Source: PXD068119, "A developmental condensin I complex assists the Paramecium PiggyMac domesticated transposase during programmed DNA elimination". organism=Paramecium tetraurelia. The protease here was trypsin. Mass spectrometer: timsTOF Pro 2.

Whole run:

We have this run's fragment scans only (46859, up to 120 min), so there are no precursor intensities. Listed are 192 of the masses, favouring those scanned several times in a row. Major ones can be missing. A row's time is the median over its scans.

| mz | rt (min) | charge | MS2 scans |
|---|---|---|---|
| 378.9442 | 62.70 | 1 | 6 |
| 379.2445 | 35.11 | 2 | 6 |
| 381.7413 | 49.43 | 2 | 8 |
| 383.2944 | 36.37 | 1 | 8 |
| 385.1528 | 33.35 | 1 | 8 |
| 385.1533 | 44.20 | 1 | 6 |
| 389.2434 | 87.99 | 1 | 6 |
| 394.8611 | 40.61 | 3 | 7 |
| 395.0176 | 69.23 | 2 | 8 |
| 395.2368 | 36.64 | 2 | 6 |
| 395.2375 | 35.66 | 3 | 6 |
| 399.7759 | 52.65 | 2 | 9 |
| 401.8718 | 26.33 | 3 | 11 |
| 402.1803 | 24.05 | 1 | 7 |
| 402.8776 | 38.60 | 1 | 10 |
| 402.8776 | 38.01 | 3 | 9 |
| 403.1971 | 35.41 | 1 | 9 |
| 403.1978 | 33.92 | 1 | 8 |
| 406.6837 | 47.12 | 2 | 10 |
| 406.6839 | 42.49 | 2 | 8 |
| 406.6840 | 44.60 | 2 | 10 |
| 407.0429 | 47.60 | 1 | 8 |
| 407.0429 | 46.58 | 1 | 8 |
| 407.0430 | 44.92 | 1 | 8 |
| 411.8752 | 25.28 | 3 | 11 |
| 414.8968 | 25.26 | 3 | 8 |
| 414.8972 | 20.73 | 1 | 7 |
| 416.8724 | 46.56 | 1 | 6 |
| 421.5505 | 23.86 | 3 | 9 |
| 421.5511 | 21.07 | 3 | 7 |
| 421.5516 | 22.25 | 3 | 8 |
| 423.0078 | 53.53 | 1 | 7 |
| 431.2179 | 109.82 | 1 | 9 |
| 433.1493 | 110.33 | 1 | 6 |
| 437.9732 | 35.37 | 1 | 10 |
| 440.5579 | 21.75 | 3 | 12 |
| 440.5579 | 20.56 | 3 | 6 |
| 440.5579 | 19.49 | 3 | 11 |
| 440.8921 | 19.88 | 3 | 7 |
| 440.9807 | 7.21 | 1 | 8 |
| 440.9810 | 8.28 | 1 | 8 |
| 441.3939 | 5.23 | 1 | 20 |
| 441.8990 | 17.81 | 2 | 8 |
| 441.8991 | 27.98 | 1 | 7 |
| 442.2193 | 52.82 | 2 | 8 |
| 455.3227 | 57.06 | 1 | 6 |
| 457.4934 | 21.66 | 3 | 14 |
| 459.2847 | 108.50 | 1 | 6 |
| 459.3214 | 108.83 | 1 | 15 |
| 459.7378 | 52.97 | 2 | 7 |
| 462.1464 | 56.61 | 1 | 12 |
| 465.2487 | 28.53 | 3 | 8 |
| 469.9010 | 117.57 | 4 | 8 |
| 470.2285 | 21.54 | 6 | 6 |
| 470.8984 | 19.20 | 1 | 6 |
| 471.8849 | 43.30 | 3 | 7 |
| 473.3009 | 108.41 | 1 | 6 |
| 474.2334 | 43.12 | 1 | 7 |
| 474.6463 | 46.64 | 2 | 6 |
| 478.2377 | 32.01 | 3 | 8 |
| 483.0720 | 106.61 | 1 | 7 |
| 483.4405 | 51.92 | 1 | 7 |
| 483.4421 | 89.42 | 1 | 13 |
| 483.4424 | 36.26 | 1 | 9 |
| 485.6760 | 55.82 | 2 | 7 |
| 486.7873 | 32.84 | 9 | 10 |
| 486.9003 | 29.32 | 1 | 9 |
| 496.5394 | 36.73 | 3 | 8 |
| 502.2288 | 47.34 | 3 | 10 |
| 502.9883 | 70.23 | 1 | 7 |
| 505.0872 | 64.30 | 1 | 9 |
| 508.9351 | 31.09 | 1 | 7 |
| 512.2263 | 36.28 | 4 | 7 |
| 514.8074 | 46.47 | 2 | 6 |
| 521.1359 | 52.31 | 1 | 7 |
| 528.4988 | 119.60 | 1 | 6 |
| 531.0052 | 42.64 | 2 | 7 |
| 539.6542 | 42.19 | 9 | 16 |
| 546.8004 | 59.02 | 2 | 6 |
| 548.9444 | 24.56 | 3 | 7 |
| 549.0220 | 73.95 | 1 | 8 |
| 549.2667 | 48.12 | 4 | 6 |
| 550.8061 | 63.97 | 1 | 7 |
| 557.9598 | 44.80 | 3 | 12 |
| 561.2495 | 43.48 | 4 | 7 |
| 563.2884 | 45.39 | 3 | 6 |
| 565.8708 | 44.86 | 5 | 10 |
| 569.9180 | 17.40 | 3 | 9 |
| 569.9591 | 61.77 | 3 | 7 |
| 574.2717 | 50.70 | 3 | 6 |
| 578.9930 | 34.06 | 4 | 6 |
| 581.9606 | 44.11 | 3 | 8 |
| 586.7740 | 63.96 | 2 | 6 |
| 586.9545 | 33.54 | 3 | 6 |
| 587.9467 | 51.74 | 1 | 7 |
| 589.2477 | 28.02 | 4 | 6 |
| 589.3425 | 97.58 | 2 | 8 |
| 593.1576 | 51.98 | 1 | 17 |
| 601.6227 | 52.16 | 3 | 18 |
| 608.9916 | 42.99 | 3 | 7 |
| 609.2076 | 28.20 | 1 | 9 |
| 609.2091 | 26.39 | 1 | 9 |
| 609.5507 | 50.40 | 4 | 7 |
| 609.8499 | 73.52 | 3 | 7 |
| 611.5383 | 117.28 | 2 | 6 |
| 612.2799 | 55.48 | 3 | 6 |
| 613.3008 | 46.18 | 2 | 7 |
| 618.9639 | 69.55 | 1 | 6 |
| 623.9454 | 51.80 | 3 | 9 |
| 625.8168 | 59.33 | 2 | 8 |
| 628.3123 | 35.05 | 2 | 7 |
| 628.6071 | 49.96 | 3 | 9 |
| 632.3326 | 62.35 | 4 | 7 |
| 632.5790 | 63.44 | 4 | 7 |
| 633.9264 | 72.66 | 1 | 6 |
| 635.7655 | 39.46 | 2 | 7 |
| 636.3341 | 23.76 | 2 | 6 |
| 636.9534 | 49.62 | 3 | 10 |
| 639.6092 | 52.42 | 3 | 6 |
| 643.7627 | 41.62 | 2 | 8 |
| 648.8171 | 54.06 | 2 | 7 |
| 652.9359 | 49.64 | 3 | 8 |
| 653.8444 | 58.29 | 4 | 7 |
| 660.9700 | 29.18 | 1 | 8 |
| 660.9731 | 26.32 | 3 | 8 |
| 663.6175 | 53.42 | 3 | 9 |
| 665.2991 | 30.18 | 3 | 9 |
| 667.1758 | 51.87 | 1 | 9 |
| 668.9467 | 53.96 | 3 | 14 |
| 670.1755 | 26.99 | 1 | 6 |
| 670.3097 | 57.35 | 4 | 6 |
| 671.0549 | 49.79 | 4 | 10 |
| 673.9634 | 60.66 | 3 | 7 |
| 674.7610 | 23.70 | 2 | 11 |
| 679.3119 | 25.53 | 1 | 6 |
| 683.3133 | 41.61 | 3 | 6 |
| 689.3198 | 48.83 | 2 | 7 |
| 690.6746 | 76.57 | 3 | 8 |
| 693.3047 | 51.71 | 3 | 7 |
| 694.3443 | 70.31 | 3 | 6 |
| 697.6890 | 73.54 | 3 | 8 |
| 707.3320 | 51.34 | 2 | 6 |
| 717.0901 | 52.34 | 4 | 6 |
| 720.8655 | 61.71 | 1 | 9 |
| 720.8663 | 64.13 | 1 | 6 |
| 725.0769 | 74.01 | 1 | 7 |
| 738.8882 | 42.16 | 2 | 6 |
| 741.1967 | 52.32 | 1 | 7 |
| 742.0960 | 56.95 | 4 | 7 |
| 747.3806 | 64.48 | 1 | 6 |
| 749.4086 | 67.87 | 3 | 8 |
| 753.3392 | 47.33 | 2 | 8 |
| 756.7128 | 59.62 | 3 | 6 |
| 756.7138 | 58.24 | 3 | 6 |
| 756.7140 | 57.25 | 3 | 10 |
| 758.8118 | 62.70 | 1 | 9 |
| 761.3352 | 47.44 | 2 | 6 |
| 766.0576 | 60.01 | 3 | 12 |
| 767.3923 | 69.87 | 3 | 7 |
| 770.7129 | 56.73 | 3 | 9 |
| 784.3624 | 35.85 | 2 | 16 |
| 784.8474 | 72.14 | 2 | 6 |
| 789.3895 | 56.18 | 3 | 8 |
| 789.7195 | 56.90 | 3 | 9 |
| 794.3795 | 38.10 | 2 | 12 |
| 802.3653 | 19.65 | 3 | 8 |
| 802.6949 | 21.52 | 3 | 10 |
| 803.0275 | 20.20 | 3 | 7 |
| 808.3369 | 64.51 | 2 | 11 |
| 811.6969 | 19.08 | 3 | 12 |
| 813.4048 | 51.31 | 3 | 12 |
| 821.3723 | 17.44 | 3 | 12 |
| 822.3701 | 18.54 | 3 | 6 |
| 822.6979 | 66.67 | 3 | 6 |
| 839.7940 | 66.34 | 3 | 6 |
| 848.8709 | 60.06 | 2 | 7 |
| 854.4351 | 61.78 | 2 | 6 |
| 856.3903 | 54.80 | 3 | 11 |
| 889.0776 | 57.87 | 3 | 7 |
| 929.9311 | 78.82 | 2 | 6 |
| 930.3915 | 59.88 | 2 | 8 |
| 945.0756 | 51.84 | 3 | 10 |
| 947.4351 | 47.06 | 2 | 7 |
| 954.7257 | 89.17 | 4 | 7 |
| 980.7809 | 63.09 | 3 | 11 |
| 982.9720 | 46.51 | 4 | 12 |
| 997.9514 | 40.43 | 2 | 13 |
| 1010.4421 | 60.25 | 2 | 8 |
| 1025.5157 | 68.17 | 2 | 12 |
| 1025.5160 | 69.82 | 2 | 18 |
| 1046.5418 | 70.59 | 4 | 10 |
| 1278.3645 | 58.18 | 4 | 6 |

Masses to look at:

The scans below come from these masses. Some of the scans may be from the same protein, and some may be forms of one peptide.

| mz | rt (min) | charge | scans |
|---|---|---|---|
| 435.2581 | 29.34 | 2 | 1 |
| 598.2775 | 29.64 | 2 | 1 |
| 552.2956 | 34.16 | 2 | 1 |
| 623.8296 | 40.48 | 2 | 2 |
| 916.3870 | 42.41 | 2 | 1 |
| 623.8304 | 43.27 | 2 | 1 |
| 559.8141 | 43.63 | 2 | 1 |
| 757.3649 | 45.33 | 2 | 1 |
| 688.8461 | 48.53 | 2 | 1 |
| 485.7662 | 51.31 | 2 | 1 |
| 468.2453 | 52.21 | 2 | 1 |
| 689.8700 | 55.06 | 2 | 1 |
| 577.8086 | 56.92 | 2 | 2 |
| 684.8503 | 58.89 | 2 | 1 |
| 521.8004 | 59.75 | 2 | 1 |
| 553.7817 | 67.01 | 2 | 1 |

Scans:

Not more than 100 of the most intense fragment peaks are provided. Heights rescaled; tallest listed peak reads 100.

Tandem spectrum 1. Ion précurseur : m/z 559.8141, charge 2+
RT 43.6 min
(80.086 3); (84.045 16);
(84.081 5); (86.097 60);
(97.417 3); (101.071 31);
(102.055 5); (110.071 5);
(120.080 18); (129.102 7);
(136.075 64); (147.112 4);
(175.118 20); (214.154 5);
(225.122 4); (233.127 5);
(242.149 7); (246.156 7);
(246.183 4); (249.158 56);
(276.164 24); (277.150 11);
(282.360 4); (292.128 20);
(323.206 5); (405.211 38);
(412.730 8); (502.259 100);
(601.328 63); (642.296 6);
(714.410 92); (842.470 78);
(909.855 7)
Sequence: LYQIVPETR
How sure: 99%
Protein: Thioredoxin domain-containing protein (GSPATT00016051001, A0DDU3)
Identified fragments: 175.12 = y_1; 276.16 = y_2; 502.26 = y_4; 601.33 = y_5; 842.47 = y_7; 277.15 = b_2; 405.21 = b_3; 714.41 = b_6; 412.73 = y_7-H2O²⁺; 249.16 = a_2; 214.15 = internal QI-CO; 242.15 = internal QI; 292.13 = internal YQ; 84.05 = Imm-E-H2O; 86.10 = Imm-L/I; 101.07 = Imm-Q; 102.06 = Imm-E; 136.08 = Imm-Y

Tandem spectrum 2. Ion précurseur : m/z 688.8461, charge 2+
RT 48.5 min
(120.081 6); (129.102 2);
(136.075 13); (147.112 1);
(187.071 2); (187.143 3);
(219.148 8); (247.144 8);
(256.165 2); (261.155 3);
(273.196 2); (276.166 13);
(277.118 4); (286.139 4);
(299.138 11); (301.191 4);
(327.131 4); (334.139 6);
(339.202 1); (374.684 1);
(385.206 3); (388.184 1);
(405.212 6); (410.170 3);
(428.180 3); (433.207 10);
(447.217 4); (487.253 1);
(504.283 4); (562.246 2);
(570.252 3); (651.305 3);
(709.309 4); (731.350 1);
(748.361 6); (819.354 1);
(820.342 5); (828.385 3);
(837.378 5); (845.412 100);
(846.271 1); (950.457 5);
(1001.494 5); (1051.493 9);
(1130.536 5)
Sequence: VFEGVPPPYDTR
How sure: 99%
Protein: 60S ribosomal protein L13a (GSPATT00033765001, A0BZE5)
Identified fragments: 276.17 = y_2; 651.31 = y_5; 748.36 = y_6; 374.68 = y_6²⁺; 845.41 = y_7; 1001.49 = y_9; 1130.54 = y_10; 247.14 = b_2; 433.21 = b_4; 828.39 = y_7-NH3; 219.15 = a_2; 405.21 = a_4; 187.07 = internal EG; 277.12 = internal FE; 286.14 = internal EGV; 334.14 = internal FEG; 570.25 = internal PPPYD; 120.08 = Imm-F; 136.08 = Imm-Y

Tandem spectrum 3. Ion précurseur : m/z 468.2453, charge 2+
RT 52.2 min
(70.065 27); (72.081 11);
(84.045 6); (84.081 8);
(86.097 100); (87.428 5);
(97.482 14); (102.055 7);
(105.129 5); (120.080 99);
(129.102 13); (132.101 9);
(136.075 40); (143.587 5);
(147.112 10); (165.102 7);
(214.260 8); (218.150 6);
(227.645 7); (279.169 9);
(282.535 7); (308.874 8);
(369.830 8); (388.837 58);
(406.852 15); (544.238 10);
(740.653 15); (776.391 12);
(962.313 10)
Sequence: no peptide assigned

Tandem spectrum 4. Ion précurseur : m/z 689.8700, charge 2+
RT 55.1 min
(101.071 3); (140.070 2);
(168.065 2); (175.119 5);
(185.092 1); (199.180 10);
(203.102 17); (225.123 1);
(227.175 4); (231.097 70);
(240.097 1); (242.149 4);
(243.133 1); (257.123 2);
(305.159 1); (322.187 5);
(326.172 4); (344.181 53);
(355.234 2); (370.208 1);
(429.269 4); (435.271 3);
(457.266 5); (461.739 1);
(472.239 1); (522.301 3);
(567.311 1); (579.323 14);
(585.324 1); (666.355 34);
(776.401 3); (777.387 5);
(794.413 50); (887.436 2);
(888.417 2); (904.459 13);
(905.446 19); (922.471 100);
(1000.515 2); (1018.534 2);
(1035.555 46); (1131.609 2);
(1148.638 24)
Sequence: TELIQQSGSLFR
How sure: 99%
Protein: 60S ribosomal protein L13a (GSPATT00033765001, A0BZE5)
Identified fragments: 175.12 = y_1; 322.19 = y_2; 435.27 = y_3; 522.30 = y_4; 579.32 = y_5; 666.36 = y_6; 794.41 = y_7; 922.47 = y_8; 461.74 = y_8²⁺; 1035.56 = y_9; 1148.64 = y_10; 231.10 = b_2; 344.18 = b_3; 457.27 = b_4; 585.32 = b_5; 305.16 = y_2-NH3; 776.40 = y_7-H2O; 777.39 = y_7-NH3; 904.46 = y_8-H2O; 905.45 = y_8-NH3; 1018.53 = y_9-NH3; 1131.61 = y_10-NH3; 326.17 = b_3-H2O; 567.31 = b_5-H2O; 203.10 = a_2; 429.27 = a_4; 199.18 = internal LI-CO; 225.12 = internal EL-H2O; 227.18 = internal LI; 242.15 = internal IQ; 243.13 = internal EL; 257.12 = internal QQ; 355.23 = internal LIQ; 370.21 = internal IQQ; 101.07 = Imm-Q

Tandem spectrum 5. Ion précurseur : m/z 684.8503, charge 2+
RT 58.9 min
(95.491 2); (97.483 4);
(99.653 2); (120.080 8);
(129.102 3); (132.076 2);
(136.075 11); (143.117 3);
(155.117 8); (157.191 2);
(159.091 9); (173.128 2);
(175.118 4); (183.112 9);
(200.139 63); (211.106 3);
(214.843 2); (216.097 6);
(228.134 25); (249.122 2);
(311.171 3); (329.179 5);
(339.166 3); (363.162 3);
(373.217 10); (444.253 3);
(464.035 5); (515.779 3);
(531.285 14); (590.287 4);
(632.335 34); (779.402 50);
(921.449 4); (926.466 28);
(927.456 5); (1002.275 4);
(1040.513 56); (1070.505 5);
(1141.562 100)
Sequence: NITNFFTSAPTR
How sure: 99%
Protein: Uncharacterized protein (GSPATT00028825001, A0BGX3)
Identified fragments: 175.12 = y_1; 373.22 = y_3; 444.25 = y_4; 531.29 = y_5; 632.34 = y_6; 779.40 = y_7; 926.47 = y_8; 1040.51 = y_9; 1141.56 = y_10; 228.13 = b_2; 329.18 = b_3; 590.29 = b_5; 211.11 = b_2-NH3; 311.17 = b_3-H2O; 200.14 = a_2; 216.10 = internal TN; 249.12 = internal FT; 363.16 = internal TNF; 120.08 = Imm-F

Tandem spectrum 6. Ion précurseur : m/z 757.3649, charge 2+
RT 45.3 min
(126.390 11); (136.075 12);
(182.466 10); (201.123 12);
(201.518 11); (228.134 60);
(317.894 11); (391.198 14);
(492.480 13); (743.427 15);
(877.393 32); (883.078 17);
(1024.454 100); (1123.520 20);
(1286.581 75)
Sequence: VQYVFC[Carbamidomethyl]TGNVGNR
How sure: 90%
Protein: Vacuolar protein sorting-associated protein 29 (GSPATT00020261001, A0DU72)
Identified fragments: 877.39 = y_8; 1024.45 = y_9; 1123.52 = y_10; 1286.58 = y_11; 228.13 = b_2; 391.20 = b_3; 136.08 = Imm-Y

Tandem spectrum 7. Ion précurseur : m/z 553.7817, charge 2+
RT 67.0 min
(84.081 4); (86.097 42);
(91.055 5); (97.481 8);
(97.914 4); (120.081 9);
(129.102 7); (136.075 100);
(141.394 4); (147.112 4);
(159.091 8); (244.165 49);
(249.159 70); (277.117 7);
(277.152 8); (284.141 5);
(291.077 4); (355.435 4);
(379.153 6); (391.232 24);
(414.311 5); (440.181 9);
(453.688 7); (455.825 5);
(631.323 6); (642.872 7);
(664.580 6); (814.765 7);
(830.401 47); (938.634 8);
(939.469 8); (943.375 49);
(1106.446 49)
Sequence: YIEFYFPK
How sure: 90%
Protein: Thioredoxin domain-containing protein (GSPATT00016051001, A0DDU3)
Identified fragments: 147.11 = y_1; 244.17 = y_2; 391.23 = y_3; 830.40 = y_6; 277.15 = b_2; 129.10 = y_1-H2O; 249.16 = a_2; 277.12 = internal EF; 440.18 = internal EFY; 84.08 = Imm-K-NH3; 86.10 = Imm-L/I; 120.08 = Imm-F; 136.08 = Imm-Y

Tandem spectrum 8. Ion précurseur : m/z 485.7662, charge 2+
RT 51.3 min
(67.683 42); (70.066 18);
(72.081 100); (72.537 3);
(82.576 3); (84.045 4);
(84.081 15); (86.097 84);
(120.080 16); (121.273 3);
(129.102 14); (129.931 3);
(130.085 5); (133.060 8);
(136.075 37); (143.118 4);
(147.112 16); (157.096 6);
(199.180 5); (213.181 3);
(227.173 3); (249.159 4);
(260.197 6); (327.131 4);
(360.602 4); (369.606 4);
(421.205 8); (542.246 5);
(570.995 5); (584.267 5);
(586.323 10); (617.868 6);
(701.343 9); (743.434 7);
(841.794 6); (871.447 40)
Sequence: VGLDYYIK
How sure: 99%
Protein: PX domain-containing protein (GSPATT00027589001, A0BDE4)
Identified fragments: 147.11 = y_1; 260.20 = y_2; 586.32 = y_4; 701.34 = y_5; 871.45 = y_7; 157.10 = b_2; 130.09 = y_1-NH3; 129.10 = a_2; 327.13 = internal YY; 72.08 = Imm-V; 84.08 = Imm-K-NH3; 86.10 = Imm-L/I; 136.08 = Imm-Y

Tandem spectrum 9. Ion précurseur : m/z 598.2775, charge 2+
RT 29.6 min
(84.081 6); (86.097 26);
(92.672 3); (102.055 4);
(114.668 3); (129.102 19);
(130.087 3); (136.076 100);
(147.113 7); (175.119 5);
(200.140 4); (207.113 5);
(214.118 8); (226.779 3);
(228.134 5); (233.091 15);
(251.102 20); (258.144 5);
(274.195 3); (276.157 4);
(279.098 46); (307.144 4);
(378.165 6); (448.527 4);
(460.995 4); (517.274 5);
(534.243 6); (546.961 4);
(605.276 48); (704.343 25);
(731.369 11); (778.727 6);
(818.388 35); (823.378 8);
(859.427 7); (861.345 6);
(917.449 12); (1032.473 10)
Sequence: YDVNVAEEEK
How sure: 99%
Protein: Thioredoxin domain-containing protein (GSPATT00016051001, A0DDU3)
Identified fragments: 147.11 = y_1; 276.16 = y_2; 534.24 = y_4; 605.28 = y_5; 704.34 = y_6; 818.39 = y_7; 917.45 = y_8; 1032.47 = y_9; 279.10 = b_2; 378.17 = b_3; 129.10 = y_1-H2O; 130.09 = y_1-NH3; 258.14 = y_2-H2O; 251.10 = a_2; 214.12 = internal VN; 84.08 = Imm-K-NH3; 102.06 = Imm-E; 136.08 = Imm-Y

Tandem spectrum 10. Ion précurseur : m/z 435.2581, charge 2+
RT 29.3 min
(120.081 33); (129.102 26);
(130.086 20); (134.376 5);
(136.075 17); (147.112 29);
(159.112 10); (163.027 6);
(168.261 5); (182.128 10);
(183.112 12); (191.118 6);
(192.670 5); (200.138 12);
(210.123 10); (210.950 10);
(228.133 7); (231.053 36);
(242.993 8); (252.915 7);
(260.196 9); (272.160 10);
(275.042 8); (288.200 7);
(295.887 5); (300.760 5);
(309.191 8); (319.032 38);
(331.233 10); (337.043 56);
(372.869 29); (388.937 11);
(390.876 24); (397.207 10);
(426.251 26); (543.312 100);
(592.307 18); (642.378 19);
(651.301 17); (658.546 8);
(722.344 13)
Sequence: QVVPDAIK
How sure: 50%
Also possible: QVVPDALK 50%
These differ only by I and L, which have the same mass.
Protein: a variant or close relative of 60S ribosomal protein L13a (GSPATT00033765001, A0BZE5)
Identified fragments (best match): 147.11 = y_1; 260.20 = y_2; 331.23 = y_3; 543.31 = y_5; 272.16 = y_5²⁺; 642.38 = y_6; 228.13 = b_2; 129.10 = y_1-H2O; 130.09 = y_1-NH3; 210.12 = b_2-H2O; 309.19 = b_3-H2O; 592.31 = b_6-H2O; 200.14 = a_2; 426.25 = precursor-H2O²⁺; 397.21 = internal PDAI

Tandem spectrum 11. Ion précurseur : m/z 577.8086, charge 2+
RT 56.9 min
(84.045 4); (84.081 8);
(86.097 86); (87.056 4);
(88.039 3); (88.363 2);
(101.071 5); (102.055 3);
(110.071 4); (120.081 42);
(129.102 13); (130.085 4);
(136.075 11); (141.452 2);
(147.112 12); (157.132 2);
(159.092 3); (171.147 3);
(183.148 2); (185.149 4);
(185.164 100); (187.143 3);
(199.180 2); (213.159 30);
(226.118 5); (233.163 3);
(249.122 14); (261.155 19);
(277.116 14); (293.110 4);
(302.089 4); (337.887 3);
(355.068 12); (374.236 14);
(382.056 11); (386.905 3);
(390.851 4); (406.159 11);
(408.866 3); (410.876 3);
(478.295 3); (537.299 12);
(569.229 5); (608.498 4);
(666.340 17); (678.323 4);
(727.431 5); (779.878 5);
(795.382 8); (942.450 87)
Sequence: VIFEEYLNK
How sure: 99%
Protein: 60S ribosomal protein L13a (GSPATT00033765001, A0BZE5)
Identified fragments: 147.11 = y_1; 261.16 = y_2; 374.24 = y_3; 537.30 = y_4; 666.34 = y_5; 795.38 = y_6; 942.45 = y_7; 213.16 = b_2; 129.10 = y_1-H2O; 130.09 = y_1-NH3; 185.16 = a_2; 249.12 = internal FE-CO; 277.12 = internal FE; 293.11 = internal EY; 406.16 = internal FEE; 84.05 = Imm-E-H2O; 84.08 = Imm-K-NH3; 86.10 = Imm-L/I; 87.06 = Imm-N; 102.06 = Imm-E; 120.08 = Imm-F; 136.08 = Imm-Y

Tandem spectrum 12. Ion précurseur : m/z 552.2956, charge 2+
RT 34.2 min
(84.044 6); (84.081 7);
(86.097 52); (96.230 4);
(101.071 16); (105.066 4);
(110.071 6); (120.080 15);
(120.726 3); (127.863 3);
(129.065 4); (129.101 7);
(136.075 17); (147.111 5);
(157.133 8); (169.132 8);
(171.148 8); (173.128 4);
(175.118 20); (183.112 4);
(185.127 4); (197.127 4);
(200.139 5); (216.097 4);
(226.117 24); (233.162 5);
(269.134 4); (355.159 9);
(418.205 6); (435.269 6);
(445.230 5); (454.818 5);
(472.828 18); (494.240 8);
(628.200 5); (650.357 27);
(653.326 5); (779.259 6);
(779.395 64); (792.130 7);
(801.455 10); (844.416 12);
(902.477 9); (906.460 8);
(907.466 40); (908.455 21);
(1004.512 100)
Sequence: VPQESQFIR
How sure: 99%
Protein: PX domain-containing protein (GSPATT00027589001, A0BDE4)
Identified fragments: 175.12 = y_1; 435.27 = y_3; 650.36 = y_5; 779.40 = y_6; 907.47 = y_7; 1004.51 = y_8; 197.13 = b_2; 445.23 = y_7-H2O²⁺; 494.24 = y_8-NH3²⁺; 169.13 = a_2; 216.10 = internal SQ; 226.12 = internal PQ; 355.16 = internal PQE; 84.04 = Imm-E-H2O; 86.10 = Imm-L/I; 101.07 = Imm-Q; 120.08 = Imm-F

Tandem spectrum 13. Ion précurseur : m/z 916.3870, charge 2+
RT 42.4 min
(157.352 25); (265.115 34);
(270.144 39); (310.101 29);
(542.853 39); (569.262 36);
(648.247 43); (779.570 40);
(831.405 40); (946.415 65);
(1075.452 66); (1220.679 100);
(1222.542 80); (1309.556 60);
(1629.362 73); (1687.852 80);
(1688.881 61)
Sequence: EYTESFEDDENQGIR
How sure: 90%
Protein: Thioredoxin domain-containing protein (GSPATT00016051001, A0DDU3)
Identified fragments: 831.41 = y_7; 946.42 = y_8; 1075.45 = y_9; 1222.54 = y_10; 1309.56 = y_11; 265.12 = a_2

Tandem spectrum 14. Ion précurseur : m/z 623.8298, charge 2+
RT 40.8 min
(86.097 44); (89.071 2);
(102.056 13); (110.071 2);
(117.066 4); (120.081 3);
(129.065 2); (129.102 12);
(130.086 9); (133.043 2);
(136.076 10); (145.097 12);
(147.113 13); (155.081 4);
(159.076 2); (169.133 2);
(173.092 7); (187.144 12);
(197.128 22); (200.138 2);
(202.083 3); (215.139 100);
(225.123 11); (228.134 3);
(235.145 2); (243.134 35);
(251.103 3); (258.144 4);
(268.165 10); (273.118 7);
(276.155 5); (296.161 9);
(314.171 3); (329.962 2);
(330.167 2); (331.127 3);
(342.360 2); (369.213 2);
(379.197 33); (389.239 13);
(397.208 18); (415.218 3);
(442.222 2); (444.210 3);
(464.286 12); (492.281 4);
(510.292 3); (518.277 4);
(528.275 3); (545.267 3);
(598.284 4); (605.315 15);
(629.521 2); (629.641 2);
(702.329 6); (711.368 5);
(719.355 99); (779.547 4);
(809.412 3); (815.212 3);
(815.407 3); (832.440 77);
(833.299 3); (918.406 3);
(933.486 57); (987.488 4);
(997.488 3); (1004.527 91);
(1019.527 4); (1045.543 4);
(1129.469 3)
Sequence: ELATINSELEK
How sure: 99%
Protein: 60S ribosomal protein L13a (GSPATT00033765001, A0BZE5)
Identified fragments: 147.11 = y_1; 276.16 = y_2; 389.24 = y_3; 518.28 = y_4; 605.32 = y_5; 719.36 = y_6; 832.44 = y_7; 933.49 = y_8; 1004.53 = y_9; 243.13 = b_2; 314.17 = b_3; 415.22 = b_4; 129.10 = y_1-H2O; 130.09 = y_1-NH3; 258.14 = y_2-H2O; 702.33 = y_6-NH3; 815.41 = y_7-NH3; 225.12 = b_2-H2O; 296.16 = b_3-H2O; 397.21 = b_4-H2O; 510.29 = b_5-H2O; 711.37 = b_7-H2O; 102.06 = a_1; 215.14 = a_2; 145.10 = internal AT-CO; 155.08 = internal AT-H2O; 173.09 = internal AT; 200.14 = internal IN-CO; 202.08 = internal NS; 228.13 = internal IN; 330.17 = internal SEL; 331.13 = internal NSE; 444.21 = internal INSE; 86.10 = Imm-L/I

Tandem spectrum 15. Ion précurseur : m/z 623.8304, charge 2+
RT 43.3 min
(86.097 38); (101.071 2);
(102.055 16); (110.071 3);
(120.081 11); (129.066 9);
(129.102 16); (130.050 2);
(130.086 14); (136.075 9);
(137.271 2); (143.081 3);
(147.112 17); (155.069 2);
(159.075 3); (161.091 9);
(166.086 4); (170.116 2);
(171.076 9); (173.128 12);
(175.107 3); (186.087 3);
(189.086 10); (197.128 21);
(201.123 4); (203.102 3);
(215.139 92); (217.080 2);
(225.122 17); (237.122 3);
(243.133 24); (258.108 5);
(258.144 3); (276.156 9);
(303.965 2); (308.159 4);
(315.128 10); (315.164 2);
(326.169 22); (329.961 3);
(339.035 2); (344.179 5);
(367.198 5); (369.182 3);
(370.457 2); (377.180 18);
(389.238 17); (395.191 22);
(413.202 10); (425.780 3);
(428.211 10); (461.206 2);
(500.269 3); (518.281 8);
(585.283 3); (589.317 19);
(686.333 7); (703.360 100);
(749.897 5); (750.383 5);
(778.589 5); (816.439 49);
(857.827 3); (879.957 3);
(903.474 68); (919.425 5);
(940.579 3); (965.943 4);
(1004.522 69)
Sequence: ELTSINAELEK
How sure: 99%
Protein: a variant or close relative of 60S ribosomal protein L13a (GSPATT00033765001, A0BZE5)
Identified fragments: 147.11 = y_1; 276.16 = y_2; 389.24 = y_3; 518.28 = y_4; 589.32 = y_5; 703.36 = y_6; 816.44 = y_7; 903.47 = y_8; 1004.52 = y_9; 243.13 = b_2; 344.18 = b_3; 129.10 = y_1-H2O; 130.09 = y_1-NH3; 258.14 = y_2-H2O; 500.27 = y_4-H2O; 686.33 = y_6-NH3; 225.12 = b_2-H2O; 326.17 = b_3-H2O; 413.20 = b_4-H2O; 102.06 = a_1; 215.14 = a_2; 161.09 = internal TS-CO; 171.08 = internal TS-H2O; 173.13 = internal SI-CO; 186.09 = internal NA; 189.09 = internal TS; 201.12 = internal SI; 315.13 = internal NAE; 315.16 = internal SIN; 428.21 = internal INAE; 86.10 = Imm-L/I

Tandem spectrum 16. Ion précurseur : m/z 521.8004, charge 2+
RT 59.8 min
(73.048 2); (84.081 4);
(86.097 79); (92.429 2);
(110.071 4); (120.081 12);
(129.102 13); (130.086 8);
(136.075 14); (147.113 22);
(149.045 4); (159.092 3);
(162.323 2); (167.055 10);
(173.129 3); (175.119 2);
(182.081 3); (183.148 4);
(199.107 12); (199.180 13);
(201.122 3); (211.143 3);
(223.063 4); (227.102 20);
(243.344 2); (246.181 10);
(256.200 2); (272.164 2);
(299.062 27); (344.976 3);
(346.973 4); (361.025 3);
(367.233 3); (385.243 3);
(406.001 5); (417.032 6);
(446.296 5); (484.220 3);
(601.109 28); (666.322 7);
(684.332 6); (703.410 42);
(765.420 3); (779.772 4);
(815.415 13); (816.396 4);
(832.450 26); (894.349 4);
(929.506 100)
Sequence: IPEWASIVK
How sure: 99%
Protein: 40S ribosomal protein S19 (GSPATT00007529001, A0CH22)
Identified fragments: 147.11 = y_1; 246.18 = y_2; 446.30 = y_4; 703.41 = y_6; 832.45 = y_7; 929.51 = y_8; 211.14 = b_2; 684.33 = b_6; 129.10 = y_1-H2O; 130.09 = y_1-NH3; 666.32 = b_6-H2O; 183.15 = a_2; 173.13 = internal SI-CO; 199.11 = internal PE-CO; 201.12 = internal SI; 227.10 = internal PE; 484.22 = internal PEWA; 84.08 = Imm-K-NH3; 86.10 = Imm-L/I; 159.09 = Imm-W

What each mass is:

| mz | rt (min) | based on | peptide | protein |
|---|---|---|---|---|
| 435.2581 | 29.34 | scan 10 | QVVPDAIK (I or L uncertain) | a variant or close relative of 60S ribosomal protein L13a (A0BZE5) |
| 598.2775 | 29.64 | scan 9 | YDVNVAEEEK | Thioredoxin domain-containing protein (A0DDU3) |
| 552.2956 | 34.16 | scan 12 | VPQESQFIR | PX domain-containing protein (A0BDE4) |
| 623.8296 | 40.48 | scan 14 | ELATINSELEK | 60S ribosomal protein L13a (A0BZE5) |
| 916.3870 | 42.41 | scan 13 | EYTESFEDDENQGIR | Thioredoxin domain-containing protein (A0DDU3) |
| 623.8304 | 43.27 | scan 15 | ELTSINAELEK | a variant or close relative of 60S ribosomal protein L13a (A0BZE5) |
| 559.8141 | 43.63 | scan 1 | LYQIVPETR | Thioredoxin domain-containing protein (A0DDU3) |
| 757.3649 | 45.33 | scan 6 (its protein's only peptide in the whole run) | VQYVFC[Carbamidomethyl]TGNVGNR | Vacuolar protein sorting-associated protein 29 (A0DU72) (rests on one peptide) |
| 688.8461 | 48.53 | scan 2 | VFEGVPPPYDTR | 60S ribosomal protein L13a (A0BZE5) |
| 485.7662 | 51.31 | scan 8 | VGLDYYIK | PX domain-containing protein (A0BDE4) |
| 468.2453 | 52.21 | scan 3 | unassigned | - |
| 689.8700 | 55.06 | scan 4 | TELIQQSGSLFR | 60S ribosomal protein L13a (A0BZE5) |
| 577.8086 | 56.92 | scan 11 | VIFEEYLNK | 60S ribosomal protein L13a (A0BZE5) |
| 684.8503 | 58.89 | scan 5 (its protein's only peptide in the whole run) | NITNFFTSAPTR | Uncharacterized protein (A0BGX3) (rests on one peptide) |
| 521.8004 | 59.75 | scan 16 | IPEWASIVK | 40S ribosomal protein S19 (A0CH22) |
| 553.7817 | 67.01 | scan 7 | YIEFYFPK | Thioredoxin domain-containing protein (A0DDU3) |

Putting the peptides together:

- Scans 1, 7, 9 and 13: 4 peptides of Thioredoxin domain-containing protein (GSPATT00016051001, A0DDU3). These scans cover residues 325-334, 431-445, 552-559 and 692-700 of its 885 residues.
- Scans 2, 4, 10, 11, 14 and 15: 6 peptides of 60S ribosomal protein L13a (GSPATT00033765001, A0BZE5) or of its close relatives.
- Scans 8 and 12: 2 peptides of PX domain-containing protein (GSPATT00027589001, A0BDE4). These scans cover residues 84-91 and 238-246 of its 516 residues.